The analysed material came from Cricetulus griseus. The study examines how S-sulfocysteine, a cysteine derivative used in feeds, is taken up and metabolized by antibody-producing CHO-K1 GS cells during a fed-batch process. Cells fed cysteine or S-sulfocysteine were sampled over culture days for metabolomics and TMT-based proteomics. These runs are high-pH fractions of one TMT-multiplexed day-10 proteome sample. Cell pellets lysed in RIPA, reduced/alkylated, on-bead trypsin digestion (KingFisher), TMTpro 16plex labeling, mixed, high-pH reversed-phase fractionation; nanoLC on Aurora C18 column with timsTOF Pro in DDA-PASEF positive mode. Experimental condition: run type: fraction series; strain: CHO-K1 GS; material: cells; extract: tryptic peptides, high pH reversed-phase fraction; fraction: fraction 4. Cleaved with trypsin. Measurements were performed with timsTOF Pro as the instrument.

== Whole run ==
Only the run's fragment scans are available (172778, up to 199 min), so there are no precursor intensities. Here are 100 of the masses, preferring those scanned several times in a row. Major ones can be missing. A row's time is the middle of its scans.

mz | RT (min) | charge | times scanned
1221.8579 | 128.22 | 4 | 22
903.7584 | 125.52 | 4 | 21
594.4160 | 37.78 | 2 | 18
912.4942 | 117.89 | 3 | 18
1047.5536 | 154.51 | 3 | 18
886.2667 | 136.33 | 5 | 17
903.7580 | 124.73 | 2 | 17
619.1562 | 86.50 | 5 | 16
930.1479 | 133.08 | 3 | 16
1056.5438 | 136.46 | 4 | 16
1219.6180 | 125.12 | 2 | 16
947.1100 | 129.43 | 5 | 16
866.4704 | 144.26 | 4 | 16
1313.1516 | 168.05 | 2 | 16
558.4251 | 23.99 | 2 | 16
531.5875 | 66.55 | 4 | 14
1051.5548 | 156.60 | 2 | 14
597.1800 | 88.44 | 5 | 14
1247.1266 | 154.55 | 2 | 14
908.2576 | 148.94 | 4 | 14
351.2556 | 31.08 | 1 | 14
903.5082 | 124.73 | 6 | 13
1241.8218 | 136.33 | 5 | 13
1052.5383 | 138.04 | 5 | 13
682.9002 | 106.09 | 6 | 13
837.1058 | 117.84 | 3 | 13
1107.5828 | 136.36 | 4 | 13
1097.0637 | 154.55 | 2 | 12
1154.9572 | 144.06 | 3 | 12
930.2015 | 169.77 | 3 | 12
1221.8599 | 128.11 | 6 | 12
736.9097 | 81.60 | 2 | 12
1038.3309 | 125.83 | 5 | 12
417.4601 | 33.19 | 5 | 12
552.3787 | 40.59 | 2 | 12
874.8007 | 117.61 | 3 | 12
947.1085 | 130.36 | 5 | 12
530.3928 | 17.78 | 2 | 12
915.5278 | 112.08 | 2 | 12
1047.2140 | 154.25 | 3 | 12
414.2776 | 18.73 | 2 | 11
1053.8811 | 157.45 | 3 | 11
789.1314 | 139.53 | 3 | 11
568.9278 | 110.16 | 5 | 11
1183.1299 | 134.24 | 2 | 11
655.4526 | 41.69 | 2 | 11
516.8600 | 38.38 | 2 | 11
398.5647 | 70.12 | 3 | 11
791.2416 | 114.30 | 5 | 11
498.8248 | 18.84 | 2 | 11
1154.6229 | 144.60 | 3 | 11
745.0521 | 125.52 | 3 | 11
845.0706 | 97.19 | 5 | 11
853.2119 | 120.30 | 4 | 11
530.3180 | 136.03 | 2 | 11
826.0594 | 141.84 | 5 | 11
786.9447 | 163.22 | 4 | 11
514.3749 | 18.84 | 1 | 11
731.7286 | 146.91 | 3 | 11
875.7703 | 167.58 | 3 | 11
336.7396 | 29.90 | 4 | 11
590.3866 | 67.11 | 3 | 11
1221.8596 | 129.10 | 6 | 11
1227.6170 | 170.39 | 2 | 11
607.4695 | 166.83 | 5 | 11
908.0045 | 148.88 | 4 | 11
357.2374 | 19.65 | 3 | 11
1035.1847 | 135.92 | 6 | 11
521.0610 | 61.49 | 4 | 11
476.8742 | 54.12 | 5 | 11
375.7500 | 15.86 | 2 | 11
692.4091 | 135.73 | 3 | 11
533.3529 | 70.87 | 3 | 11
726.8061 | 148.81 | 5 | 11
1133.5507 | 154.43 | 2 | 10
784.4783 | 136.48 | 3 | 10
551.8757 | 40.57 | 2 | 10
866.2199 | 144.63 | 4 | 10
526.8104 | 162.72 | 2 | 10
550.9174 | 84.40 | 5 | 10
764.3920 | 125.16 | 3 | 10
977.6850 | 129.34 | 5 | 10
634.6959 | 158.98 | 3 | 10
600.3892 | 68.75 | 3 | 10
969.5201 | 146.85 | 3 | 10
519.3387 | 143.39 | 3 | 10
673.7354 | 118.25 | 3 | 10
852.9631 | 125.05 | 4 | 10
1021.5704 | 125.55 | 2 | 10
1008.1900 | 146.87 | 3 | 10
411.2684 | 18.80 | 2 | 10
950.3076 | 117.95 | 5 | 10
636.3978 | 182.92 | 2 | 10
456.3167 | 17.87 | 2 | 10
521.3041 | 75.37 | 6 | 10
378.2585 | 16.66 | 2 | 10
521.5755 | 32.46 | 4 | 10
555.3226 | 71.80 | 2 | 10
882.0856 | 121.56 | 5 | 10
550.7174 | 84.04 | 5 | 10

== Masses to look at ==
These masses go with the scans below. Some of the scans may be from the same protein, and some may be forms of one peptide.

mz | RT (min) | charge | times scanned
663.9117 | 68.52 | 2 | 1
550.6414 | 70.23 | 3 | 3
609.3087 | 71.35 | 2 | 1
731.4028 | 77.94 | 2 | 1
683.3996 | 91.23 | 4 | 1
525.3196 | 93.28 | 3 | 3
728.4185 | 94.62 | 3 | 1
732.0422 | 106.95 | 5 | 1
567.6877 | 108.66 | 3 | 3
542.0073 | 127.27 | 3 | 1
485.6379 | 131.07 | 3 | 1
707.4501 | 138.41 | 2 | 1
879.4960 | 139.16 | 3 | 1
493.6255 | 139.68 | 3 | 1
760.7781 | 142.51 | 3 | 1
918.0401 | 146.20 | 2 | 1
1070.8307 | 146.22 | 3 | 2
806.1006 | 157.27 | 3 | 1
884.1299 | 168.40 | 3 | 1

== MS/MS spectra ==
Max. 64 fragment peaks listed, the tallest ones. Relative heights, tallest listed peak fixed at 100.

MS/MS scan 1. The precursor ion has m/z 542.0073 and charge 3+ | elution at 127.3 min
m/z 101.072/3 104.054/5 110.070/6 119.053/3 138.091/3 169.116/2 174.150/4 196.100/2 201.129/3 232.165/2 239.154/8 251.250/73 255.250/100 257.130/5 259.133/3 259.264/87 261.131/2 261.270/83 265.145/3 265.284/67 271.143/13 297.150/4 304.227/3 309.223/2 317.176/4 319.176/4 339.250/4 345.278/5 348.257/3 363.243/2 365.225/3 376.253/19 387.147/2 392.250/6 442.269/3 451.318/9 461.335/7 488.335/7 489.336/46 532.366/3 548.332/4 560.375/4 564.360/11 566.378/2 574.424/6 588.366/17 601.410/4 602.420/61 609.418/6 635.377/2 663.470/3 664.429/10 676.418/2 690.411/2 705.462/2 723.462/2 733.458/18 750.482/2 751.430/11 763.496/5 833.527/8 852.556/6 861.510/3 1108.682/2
Ranked matches:
1. [+304.2071]-ALLMQVVNK[+304.2071]	firm
What each peak is: 602.42 = b(3) | 489.34 = b(2) | 376.25 = b(1) | 733.46 = b(4) | 664.43 = y(3) | 451.32 = y(1) | 833.53 = a(5) | 461.34 = a(2) | 574.42 = a(3) | 763.50 = y(4) | 104.05 = immonium M | 548.33 = y(2)-NH3 | 348.26 = a(1) | 861.51 = b(5) | 101.07 = immonium Q | 705.46 = a(4)

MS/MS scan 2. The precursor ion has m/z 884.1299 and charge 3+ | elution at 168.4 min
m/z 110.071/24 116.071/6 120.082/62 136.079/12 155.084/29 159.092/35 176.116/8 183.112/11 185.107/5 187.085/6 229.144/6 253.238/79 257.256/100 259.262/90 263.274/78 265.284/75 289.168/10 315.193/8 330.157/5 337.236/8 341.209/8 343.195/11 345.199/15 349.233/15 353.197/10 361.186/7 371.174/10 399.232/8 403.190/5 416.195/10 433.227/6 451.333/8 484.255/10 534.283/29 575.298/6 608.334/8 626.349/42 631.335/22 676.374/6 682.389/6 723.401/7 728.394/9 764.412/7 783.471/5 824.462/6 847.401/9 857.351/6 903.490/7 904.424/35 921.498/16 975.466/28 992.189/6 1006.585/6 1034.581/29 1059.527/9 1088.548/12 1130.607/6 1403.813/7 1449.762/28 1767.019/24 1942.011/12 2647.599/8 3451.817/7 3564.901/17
Ranked matches:
1. [+304.2071]-SFSPPTLPGNFLIAGSWANDVR	good
What each peak is: 120.08 = immonium F | 626.35 = b(3) | 904.42 = y(8) | 159.09 = immonium W | 1034.58 = b(7) | 975.47 = y(9) | 1449.76 = b(11) | 921.50 = b(6) | 1088.55 = y(10) | 416.20 = int PGNF | 847.40 = y(7) | 608.33 = b(3)-H2O | 723.40 = b(4) | 903.49 = b(6)-H2O | 1006.59 = a(7)

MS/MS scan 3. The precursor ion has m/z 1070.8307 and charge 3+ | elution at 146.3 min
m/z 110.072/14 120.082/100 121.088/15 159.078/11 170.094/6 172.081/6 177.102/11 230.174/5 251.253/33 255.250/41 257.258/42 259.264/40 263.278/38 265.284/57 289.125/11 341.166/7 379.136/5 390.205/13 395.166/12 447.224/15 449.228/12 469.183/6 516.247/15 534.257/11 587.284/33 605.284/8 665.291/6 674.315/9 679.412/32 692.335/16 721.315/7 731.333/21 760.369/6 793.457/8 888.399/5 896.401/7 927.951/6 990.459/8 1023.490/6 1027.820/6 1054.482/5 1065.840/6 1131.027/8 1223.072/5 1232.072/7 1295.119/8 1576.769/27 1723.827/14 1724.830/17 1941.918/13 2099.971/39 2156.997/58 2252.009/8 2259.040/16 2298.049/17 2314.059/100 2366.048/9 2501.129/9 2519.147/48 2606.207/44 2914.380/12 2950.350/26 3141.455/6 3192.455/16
Ranked matches:
1. [+42.0106]-SLFGSASGFGTGGTSMFGSTATDNHNPMK[+304.2071]	firm
What each peak is: 120.08 = immonium F | 2157.00 = y(18) | 2519.15 = y(22) | 2606.21 = y(23) | 2099.97 = y(17) | 587.28 = b(6)-H2O | 679.41 = y(3) | 1576.77 = y(12) | 2950.35 = y(27)-H2O | 731.33 = b(8)-H2O | 2298.05 = y(20)-NH3 | 1724.83 = y(13) M+1 | 692.34 = b(7) | 447.22 = b(4) | 516.25 = b(5)-H2O | 110.07 = immonium H | 1723.83 = y(13) | 1941.92 = y(15) | 390.21 = b(3) | 159.08 = int SA | 534.26 = b(5) | 674.32 = b(7)-H2O | 2501.13 = y(22)-H2O | 793.46 = y(4) | 605.28 = b(6) | 896.40 = b(9) | 927.95 = y(14)++ | 760.37 = y(11)++ | 1027.82 = y(28)+++ | 1223.07 = y(21)-NH3++ | 1054.48 = b(11)

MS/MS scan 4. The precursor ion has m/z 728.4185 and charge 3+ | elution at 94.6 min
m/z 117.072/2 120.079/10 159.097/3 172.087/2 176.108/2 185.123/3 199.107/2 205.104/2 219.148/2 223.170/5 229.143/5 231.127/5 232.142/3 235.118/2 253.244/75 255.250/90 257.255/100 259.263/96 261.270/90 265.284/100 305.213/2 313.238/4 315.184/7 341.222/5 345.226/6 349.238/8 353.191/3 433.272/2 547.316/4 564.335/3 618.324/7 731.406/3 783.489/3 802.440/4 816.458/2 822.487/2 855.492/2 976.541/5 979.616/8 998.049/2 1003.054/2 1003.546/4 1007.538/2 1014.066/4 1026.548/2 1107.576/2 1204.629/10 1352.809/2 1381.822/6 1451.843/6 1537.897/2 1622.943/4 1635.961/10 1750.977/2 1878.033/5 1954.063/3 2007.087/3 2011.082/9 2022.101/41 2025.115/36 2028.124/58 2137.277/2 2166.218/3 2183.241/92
Ranked matches:
1. [+304.2071]-QNK[+304.2071]PTGFALGSIEGR	good
What each peak is: 2183.24 = prec | 120.08 = immonium F | 1204.63 = y(12) | 979.62 = b(3) | 618.32 = y(6) | 1381.82 = b(7) | 1622.94 = b(10) | 547.32 = b(2) | 802.44 = y(8) | 731.41 = y(7) | 232.14 = y(2) | 305.21 = whole tag | 172.09 = y(3)-H2O++ | 433.27 = b(1) | 1750.98 = y(14) | 1107.58 = y(11) | 855.49 = b(11)++

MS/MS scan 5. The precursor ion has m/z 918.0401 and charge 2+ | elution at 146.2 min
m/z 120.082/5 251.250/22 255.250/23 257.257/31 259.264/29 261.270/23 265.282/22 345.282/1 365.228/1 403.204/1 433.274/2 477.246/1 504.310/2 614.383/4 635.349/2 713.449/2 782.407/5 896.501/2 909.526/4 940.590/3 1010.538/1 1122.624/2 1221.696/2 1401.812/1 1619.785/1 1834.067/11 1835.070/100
Ranked matches:
1. [+304.2071]-QAMFLNLVYK[+304.2071]	good
What each peak is: 1835.07 = prec | 120.08 = immonium F | 614.38 = y(2) | 909.53 = prec-NH3++ | 635.35 = b(3) | 433.27 = b(1) | 713.45 = y(3) | 1221.70 = b(8) | 504.31 = b(2) | 1122.62 = b(7)

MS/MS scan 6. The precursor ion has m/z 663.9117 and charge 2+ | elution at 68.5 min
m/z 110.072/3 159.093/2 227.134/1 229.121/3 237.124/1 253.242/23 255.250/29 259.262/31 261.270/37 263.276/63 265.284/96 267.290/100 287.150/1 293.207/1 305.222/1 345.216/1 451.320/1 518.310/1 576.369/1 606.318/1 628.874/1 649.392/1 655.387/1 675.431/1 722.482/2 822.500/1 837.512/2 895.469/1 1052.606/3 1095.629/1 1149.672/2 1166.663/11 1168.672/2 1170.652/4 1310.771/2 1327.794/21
Ranked matches:
1. [+304.2071]-SLAVNSK[+304.2071]	fair
What each peak is: 675.43 = b(4) | 451.32 = y(1) | 576.37 = b(3) | 822.50 = y(5)

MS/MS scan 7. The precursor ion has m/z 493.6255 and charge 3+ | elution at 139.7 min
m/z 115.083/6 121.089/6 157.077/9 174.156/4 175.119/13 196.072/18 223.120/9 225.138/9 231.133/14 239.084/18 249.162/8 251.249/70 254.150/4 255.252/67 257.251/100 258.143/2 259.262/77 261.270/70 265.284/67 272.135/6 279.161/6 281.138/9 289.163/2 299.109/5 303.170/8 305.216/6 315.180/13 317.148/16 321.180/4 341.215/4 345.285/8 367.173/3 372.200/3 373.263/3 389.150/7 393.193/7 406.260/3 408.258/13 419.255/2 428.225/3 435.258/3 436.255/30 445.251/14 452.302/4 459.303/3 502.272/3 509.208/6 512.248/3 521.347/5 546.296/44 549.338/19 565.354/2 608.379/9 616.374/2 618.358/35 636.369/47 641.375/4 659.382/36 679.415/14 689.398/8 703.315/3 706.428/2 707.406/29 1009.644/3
Ranked matches:
1. [+304.2071]-MLSAILTGVNR	firm
What each peak is: 636.37 = b(3) | 546.30 = y(5) | 659.38 = y(6) | 618.36 = b(3)-H2O | 436.26 = b(1) | 707.41 = b(4) | 549.34 = b(2) | 445.25 = y(4) | 679.42 = a(4) | 175.12 = y(1) | 408.26 = a(1) | 608.38 = a(3) | 689.40 = b(4)-H2O | 305.22 = whole tag | 272.14 = y(2)-NH3 | 521.35 = a(2) | 641.38 = y(6)-H2O | 428.23 = y(4)-NH3 | 258.14 = int TGV | 289.16 = y(2)

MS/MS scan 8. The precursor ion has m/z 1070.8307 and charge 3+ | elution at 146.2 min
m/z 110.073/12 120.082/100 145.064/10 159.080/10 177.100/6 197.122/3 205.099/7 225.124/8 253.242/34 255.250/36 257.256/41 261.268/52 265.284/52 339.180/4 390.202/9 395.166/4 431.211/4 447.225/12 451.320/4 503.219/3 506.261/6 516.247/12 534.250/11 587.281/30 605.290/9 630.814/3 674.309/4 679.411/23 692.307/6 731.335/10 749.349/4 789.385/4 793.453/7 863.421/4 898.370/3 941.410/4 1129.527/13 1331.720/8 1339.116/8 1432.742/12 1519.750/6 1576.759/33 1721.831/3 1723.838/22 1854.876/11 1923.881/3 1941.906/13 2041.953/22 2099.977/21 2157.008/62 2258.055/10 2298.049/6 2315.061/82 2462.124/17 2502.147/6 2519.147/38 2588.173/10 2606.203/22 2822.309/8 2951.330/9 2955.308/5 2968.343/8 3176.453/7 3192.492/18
The same precursor as scan 3 and at about the same time. Recurring here: scan 3's y(4), y(12), y(13), y(15), y(17), y(18), y(22) and y(23).
Ranked matches:
1. [+42.0106]-SLFGSASGFGTGGTSMFGSTATDNHNPMK[+304.2071]	firm
What each peak is: 120.08 = immonium F | 2315.06 = y(20) | 2157.01 = y(18) | 2519.15 = y(22) | 1576.76 = y(12) | 587.28 = b(6)-H2O | 679.41 = y(3) | 1723.84 = y(13) | 2606.20 = y(23) | 2099.98 = y(17) | 2462.12 = y(21) | 1941.91 = y(15) | 1129.53 = y(19)++ | 110.07 = immonium H | 447.23 = b(4) | 516.25 = b(5)-H2O | 1854.88 = y(14) | 534.25 = b(5) | 2588.17 = y(23)-H2O | 731.34 = b(8)-H2O | 2258.06 = y(19) | 605.29 = b(6) | 390.20 = b(3) | 2951.33 = y(27)-NH3 | 2968.34 = y(27) | 1339.12 = y(24)++ | 225.12 = b(2)-H2O | 793.45 = y(4) | 2298.05 = y(20)-NH3 | 1519.75 = y(11) | 2502.15 = y(22)-NH3 | 506.26 = a(5) | 749.35 = b(8) | 674.31 = b(7)-H2O | 451.32 = y(1) | 1923.88 = y(15)-H2O | 630.81 = y(8)++

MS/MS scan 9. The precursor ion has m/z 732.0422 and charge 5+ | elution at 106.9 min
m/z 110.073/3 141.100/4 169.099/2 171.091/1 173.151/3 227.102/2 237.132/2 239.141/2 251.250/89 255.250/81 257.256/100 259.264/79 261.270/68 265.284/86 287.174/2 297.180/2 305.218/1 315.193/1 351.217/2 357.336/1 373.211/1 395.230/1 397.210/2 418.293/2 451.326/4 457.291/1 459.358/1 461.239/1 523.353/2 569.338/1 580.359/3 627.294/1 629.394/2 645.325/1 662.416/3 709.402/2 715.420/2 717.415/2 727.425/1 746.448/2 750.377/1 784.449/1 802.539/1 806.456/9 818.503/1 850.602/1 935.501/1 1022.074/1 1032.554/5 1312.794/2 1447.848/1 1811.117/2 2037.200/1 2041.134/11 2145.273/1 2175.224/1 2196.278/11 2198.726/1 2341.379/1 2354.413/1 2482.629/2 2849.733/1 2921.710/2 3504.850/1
Ranked matches:
1. [+304.2071]-LK[+304.2071]PAMDK[+304.2071]DGK[+304.2071]PLLPEPEEK[+304.2071]	good
What each peak is: 806.46 = y(4) | 1032.55 = y(6) | 451.33 = y(1) | 580.36 = y(2) | 709.40 = y(3) | 1312.79 = b(13)++ | 418.29 = b(1) | 850.60 = b(2) | 935.50 = y(5)

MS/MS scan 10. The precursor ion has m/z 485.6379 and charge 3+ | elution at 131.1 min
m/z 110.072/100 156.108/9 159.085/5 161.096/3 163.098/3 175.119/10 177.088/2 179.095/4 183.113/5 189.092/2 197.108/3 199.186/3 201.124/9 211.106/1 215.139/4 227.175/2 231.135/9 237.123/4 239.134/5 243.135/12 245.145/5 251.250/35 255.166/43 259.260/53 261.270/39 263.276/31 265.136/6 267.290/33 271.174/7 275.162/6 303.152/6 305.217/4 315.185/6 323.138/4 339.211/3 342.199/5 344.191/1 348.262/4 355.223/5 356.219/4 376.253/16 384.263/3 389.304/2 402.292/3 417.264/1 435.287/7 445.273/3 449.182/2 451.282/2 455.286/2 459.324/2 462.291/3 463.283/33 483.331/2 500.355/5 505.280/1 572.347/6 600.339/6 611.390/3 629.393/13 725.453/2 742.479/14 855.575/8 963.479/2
Ranked matches:
1. [+304.2071]-ASHLLEVLLR	firm
What each peak is: 110.07 = immonium H | 463.28 = b(2) | 376.25 = b(1) | 742.48 = y(6) | 629.39 = y(5) | 175.12 = y(1) | 855.58 = y(7) | 435.29 = a(2) | 271.17 = y(2)-NH3 | 572.35 = a(3) | 600.34 = b(3) | 500.36 = y(4) | 342.20 = int LEV | 356.22 = int LLE | 348.26 = a(1) | 384.26 = y(3)-NH3 | 611.39 = y(5)-H2O | 445.27 = b(2)-H2O | 483.33 = y(4)-NH3 | 455.29 = int LLEV | 725.45 = y(6)-NH3

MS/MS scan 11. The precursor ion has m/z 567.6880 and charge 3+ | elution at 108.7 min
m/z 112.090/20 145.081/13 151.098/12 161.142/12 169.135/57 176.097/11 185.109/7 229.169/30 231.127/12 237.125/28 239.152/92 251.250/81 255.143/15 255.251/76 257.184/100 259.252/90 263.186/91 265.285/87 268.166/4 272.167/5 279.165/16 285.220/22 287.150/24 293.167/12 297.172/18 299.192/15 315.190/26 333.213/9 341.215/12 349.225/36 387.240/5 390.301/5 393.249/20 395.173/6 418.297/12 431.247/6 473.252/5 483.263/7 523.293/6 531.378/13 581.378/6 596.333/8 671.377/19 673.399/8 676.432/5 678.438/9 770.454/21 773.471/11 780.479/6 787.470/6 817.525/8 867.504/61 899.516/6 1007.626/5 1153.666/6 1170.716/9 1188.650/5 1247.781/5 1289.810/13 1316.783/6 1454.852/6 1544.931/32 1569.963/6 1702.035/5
Ranked matches:
1. [+304.2071]-ILFRPVASQLPR	good
What each peak is: 867.50 = y(8) | 770.45 = y(7) | 671.38 = y(6) | 255.14 = y(2)-NH3 | 531.38 = b(2) | 418.30 = b(1) | 1170.72 = b(8)-H2O | 678.44 = b(3) | 817.53 = b(4)-NH3 | 1316.78 = b(9) | 1153.67 = y(10)-NH3 | 272.17 = y(2) | 390.30 = a(1)

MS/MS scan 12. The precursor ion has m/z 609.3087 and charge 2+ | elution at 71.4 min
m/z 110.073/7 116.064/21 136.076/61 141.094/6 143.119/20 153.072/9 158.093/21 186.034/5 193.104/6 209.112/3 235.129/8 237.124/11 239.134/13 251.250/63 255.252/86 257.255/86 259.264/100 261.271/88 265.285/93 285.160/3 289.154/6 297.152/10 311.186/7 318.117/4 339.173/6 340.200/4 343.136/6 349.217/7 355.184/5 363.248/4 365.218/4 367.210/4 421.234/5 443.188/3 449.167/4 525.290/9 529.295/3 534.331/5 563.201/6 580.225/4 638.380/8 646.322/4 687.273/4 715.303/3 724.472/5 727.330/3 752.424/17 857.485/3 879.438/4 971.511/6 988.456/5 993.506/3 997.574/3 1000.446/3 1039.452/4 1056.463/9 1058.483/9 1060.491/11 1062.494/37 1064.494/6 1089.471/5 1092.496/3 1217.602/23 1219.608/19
Ranked matches:
1. [+304.2071]-YGLNMC[+57.0215]R	good
What each peak is: 136.08 = immonium Y | 1217.60 = prec | 158.09 = y(1)-NH3 | 752.42 = b(4) | 525.29 = b(2) | 638.38 = b(3) | 563.20 = y(4)-NH3 | 449.17 = y(3)-NH3 | 580.23 = y(4) | 318.12 = y(2)-NH3

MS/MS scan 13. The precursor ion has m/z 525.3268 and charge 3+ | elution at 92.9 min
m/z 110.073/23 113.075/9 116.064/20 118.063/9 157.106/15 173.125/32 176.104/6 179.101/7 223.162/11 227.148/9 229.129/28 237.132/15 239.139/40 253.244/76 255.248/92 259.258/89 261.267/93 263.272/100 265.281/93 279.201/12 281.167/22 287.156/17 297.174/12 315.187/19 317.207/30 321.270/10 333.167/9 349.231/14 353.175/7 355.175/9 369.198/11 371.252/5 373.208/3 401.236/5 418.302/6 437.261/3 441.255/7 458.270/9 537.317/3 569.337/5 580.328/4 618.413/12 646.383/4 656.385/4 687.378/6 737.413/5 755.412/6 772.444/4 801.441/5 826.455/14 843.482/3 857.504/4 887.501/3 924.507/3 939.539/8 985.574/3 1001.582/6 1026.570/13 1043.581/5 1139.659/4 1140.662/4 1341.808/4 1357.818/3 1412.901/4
Ranked matches:
1. [+304.2071]-LLSIAGTRPSVR	good
What each peak is: 826.46 = y(8)-NH3 | 1026.57 = y(10)-NH3 | 618.41 = b(3) | 458.27 = y(4) | 939.54 = y(9)-NH3 | 755.41 = y(7)-NH3 | 418.30 = b(1) | 1043.58 = y(10) | 1140.66 = y(11)-NH3 M+1 | 1139.66 = y(11)-NH3 | 772.44 = y(7) | 843.48 = y(8)

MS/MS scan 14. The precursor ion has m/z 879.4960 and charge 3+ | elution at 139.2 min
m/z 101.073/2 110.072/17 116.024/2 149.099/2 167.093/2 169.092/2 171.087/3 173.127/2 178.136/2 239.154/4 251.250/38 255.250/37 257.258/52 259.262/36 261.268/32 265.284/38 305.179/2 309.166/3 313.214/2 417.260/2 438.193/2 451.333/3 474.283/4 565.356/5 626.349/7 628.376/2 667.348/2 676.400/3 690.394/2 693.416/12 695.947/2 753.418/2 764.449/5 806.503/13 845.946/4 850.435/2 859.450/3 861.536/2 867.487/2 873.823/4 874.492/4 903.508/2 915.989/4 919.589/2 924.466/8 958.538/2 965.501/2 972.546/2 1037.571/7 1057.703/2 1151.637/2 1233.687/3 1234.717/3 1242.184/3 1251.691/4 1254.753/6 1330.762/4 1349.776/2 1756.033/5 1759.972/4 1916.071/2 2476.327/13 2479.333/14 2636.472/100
Ranked matches:
1. [+304.2071]-TSLSAC[+57.0215]IITMPTHLIQNK[+304.2071]	firm
What each peak is: 2636.47 = prec | 110.07 = immonium H | 806.50 = y(4) | 693.42 = b(4) | 924.47 = b(6) | 1037.57 = b(7) | 1254.75 = y(8) | 764.45 = b(5) | 565.36 = y(2) | 1251.69 = b(9) | 915.99 = b(14)++ | 873.82 = prec-NH3+++ | 1233.69 = b(9)-H2O | 859.45 = b(13)++ | 676.40 = y(3)-NH3 | 919.59 = y(5) | 972.55 = b(15)++ | 850.44 = b(13)-H2O++

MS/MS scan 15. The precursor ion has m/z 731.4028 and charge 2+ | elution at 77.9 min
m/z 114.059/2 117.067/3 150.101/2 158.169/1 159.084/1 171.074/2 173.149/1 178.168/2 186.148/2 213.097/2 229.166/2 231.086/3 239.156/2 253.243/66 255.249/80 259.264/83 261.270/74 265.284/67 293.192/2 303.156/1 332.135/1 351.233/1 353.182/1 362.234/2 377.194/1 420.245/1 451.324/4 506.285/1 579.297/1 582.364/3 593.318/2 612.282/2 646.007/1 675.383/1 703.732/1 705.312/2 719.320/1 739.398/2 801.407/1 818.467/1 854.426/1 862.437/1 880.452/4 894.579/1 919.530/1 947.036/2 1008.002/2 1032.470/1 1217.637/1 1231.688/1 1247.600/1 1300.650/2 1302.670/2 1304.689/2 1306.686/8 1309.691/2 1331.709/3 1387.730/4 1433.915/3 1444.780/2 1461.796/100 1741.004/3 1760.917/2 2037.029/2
Ranked matches:
1. [+304.2071]-GGSSTWMK[+304.2071]	good
What each peak is: 1461.80 = prec | 880.45 = b(6) | 451.32 = y(1) | 582.36 = y(2) | 362.23 = b(1) | 593.32 = b(4) | 506.29 = b(3) | 862.44 = b(6)-H2O

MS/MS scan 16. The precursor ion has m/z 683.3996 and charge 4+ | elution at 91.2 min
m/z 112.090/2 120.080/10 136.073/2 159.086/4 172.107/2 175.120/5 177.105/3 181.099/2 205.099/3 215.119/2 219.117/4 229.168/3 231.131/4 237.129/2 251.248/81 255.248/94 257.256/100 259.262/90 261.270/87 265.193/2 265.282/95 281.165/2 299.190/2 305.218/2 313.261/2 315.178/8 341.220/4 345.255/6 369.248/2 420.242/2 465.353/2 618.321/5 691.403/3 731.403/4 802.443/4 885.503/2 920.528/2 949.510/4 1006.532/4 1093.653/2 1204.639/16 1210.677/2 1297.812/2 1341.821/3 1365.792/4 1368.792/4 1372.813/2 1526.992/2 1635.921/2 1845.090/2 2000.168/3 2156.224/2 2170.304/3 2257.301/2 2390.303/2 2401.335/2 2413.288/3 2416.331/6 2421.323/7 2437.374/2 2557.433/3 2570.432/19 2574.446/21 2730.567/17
Compared with scan 4, the neutral mass is about 547.34 Da heavier. Shared peaks include that scan's y(6), y(7), y(8) and y(12). Shifted by that mass: scan 4's b(10) to 2170.30 (b(12) here).
Ranked matches:
1. [+304.2071]-DK[+304.2071]QNK[+304.2071]PTGFALGSIEGR	good
What each peak is: 2730.57 = prec | 1204.64 = y(12) | 120.08 = immonium F | 618.32 = y(6) | 175.12 = y(1) | 1006.53 = y(10) | 731.40 = y(7) | 802.44 = y(8) | 949.51 = y(9) | 1365.79 = prec++ | 2000.17 = b(10) | 2170.30 = b(12) | 2257.30 = b(13) | 420.24 = b(1)

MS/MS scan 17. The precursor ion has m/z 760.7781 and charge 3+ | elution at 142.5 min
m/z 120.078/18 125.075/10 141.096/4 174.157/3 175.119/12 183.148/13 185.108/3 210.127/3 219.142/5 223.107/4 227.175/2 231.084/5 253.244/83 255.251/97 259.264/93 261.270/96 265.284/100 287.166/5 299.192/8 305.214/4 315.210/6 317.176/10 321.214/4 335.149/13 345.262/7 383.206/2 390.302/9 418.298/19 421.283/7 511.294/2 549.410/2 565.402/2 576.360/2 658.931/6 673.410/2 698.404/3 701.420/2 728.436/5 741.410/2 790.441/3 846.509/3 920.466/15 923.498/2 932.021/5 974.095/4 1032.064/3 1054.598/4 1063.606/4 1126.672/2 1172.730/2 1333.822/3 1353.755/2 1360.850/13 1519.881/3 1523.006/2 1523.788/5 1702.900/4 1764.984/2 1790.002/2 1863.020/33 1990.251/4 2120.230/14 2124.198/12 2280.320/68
Ranked matches:
1. [+304.2071]-IPWVQK[+304.2071]PIIFDC[+57.0215]R	tentative
What each peak is: 2280.32 = prec | 1863.02 = y(12) | 418.30 = b(1) | 120.08 = immonium F | 920.47 = y(7) | 1360.85 = b(6) | 335.15 = y(2) | 175.12 = y(1) | 390.30 = a(1) | 932.02 = y(12)++ | 305.21 = whole tag | 790.44 = y(10)++ | 701.42 = b(3) | 923.50 = y(12)-NH3++

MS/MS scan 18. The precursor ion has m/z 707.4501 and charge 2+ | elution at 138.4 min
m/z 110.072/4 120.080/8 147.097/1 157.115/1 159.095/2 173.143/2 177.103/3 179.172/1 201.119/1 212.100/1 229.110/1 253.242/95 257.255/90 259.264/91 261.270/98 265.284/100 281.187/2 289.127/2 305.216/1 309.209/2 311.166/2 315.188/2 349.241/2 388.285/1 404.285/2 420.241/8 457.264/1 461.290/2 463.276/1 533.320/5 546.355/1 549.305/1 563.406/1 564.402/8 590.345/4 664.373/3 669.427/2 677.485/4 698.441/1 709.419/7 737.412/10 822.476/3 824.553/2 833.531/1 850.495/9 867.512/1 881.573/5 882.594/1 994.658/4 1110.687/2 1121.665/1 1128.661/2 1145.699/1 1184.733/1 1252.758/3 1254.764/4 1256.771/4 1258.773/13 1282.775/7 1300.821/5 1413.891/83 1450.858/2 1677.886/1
Ranked matches:
1. [+304.2071]-DIGFIK[+304.2071]L	fair
What each peak is: 1413.89 = prec | 737.41 = b(4) | 850.50 = b(5) | 564.40 = y(2) | 120.08 = immonium F | 420.24 = b(1) | 709.42 = a(4) | 533.32 = b(2) | 881.57 = y(5) | 677.49 = y(3) | 590.35 = b(3) | 994.66 = y(6) | 824.55 = y(4) | 698.44 = prec-H2O++

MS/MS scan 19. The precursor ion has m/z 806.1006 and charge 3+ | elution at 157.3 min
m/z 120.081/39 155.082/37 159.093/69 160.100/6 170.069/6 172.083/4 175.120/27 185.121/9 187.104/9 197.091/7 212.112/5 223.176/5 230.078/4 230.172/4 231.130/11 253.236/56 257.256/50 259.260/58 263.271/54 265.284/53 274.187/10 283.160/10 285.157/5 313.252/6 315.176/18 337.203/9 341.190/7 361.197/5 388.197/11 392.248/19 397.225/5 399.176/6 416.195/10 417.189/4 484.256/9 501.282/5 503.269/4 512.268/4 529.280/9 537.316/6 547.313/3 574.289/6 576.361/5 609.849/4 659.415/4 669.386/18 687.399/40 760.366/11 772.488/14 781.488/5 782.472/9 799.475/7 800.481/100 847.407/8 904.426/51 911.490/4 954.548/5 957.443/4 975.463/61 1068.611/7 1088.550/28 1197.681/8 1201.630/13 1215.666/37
Against scan 2, the neutral mass is about 234.09 Da lighter. The peaks in common include scan 2's y(7), y(8), y(9) and y(10). Moved by the same mass: scan 2's b(6) to 687.40 (b(4) here), b(7) to 800.48 (b(5) here), b(11) to 1215.67 (b(9) here).
Ranked matches:
1. [+304.2071]-SPPTLPGNFLIAGSWANDVR	firm
What each peak is: 800.48 = b(5) | 159.09 = immonium W | 975.46 = y(9) | 904.43 = y(8) | 687.40 = b(4) | 120.08 = immonium F | 155.08 = int PG | 1215.67 = b(9) | 1088.55 = y(10) | 175.12 = y(1) | 392.25 = b(1) | 669.39 = b(4)-H2O | 772.49 = a(5) | 1201.63 = y(11) | 760.37 = y(6) | 416.20 = int PGNF | 274.19 = y(2) | 529.28 = int PGNFL | 782.47 = b(5)-H2O | 847.41 = y(7) | 1068.61 = b(8) | 574.29 = y(5) | 954.55 = b(7) | 230.08 = int ND | 957.44 = y(9)-H2O

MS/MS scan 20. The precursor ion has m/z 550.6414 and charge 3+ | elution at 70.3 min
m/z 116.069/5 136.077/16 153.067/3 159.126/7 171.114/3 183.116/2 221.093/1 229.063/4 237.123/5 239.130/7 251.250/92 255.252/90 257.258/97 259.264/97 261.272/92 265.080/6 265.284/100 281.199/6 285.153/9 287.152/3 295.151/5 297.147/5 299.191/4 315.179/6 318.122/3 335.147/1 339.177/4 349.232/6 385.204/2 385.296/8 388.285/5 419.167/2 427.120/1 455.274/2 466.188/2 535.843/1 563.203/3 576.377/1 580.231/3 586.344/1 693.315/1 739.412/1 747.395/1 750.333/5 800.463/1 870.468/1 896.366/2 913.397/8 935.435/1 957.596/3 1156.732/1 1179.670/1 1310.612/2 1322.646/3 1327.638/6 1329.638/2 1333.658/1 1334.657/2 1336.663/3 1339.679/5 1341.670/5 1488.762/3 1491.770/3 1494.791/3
Ranked matches:
1. [+304.2071]-K[+304.2071]YGLNMC[+57.0215]R	good
What each peak is: 136.08 = immonium Y | 913.40 = y(7) | 750.33 = y(6) | 563.20 = y(4)-NH3 | 957.60 = b(3) | 580.23 = y(4) | 318.12 = y(2)-NH3 | 466.19 = y(3) | 896.37 = y(7)-NH3 | 335.15 = y(2) | 693.32 = y(5) | 535.84 = b(4)++

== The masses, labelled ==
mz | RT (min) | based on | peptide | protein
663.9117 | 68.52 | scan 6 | [+304.2071]-SLAVNSK[+304.2071] (uncertain) | Cebpz, if the peptide is right
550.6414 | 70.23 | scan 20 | [+304.2071]-K[+304.2071]YGLNMC[+57.0215]R | Small ribosomal subunit protein uS14 (A0A9J7GQB5)
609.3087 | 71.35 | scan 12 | [+304.2071]-YGLNMC[+57.0215]R | Small ribosomal subunit protein uS14 (A0A9J7GQB5)
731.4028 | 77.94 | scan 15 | [+304.2071]-GGSSTWMK[+304.2071] | Cebpz
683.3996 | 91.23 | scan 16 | [+304.2071]-DK[+304.2071]QNK[+304.2071]PTGFALGSIEGR | Rae1
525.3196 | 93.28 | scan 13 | [+304.2071]-LLSIAGTRPSVR | Elp4
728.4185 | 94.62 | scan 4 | [+304.2071]-QNK[+304.2071]PTGFALGSIEGR | Rae1
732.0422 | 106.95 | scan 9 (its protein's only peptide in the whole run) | [+304.2071]-LK[+304.2071]PAMDK[+304.2071]DGK[+304.2071]PLLPEPEEK[+304.2071] | Cast (rests on one peptide)
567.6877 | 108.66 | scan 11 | [+304.2071]-ILFRPVASQLPR | Phb
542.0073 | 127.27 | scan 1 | [+304.2071]-ALLMQVVNK[+304.2071] | Cebpz
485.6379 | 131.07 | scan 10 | [+304.2071]-ASHLLEVLLR | Cebpz
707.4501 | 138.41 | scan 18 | [+304.2071]-DIGFIK[+304.2071]L (uncertain) | Small ribosomal subunit protein uS14 (A0A9J7GQB5), if the peptide is right
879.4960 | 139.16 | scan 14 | [+304.2071]-TSLSAC[+57.0215]IITMPTHLIQNK[+304.2071] | Elp4
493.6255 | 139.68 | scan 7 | [+304.2071]-MLSAILTGVNR | Cebpz
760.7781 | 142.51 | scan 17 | [+304.2071]-IPWVQK[+304.2071]PIIFDC[+57.0215]R (only a guess) | Phb, if the peptide is right
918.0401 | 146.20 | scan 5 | [+304.2071]-QAMFLNLVYK[+304.2071] | Cebpz
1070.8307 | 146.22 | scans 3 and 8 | [+42.0106]-SLFGSASGFGTGGTSMFGSTATDNHNPMK[+304.2071] | Rae1
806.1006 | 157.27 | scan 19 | [+304.2071]-SPPTLPGNFLIAGSWANDVR | Rae1
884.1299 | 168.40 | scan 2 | [+304.2071]-SFSPPTLPGNFLIAGSWANDVR | Rae1

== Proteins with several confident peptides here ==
- Scans 1, 5, 7, 10 and 15: 5 peptides of CCAAT/enhancer-binding protein zeta (Cebpz, G3HX93). These scans cover residues 228-235, 381-389, 401-410, 481-491 and 562-571 of its 1051 residues. Scan 6 may belong here too.
- Scans 2, 3, 4, 8, 16 and 19: 5 peptides of mRNA export factor (Rae1, G3HBL0). These scans cover residues 2-30, 46-67 and 223-239 of its 368 residues.
- Scans 12 and 20: 2 peptides of Small ribosomal subunit protein uS14 (LOC100765721, A0A9J7GQB5). These scans cover residues 39-46 of its 58 residues. Scan 18 may belong here too.
- Scans 13 and 14: 2 peptides of Elongator complex protein 4 (Elp4, G3GZA7). These scans cover residues 45-56 and 292-309 of its 422 residues.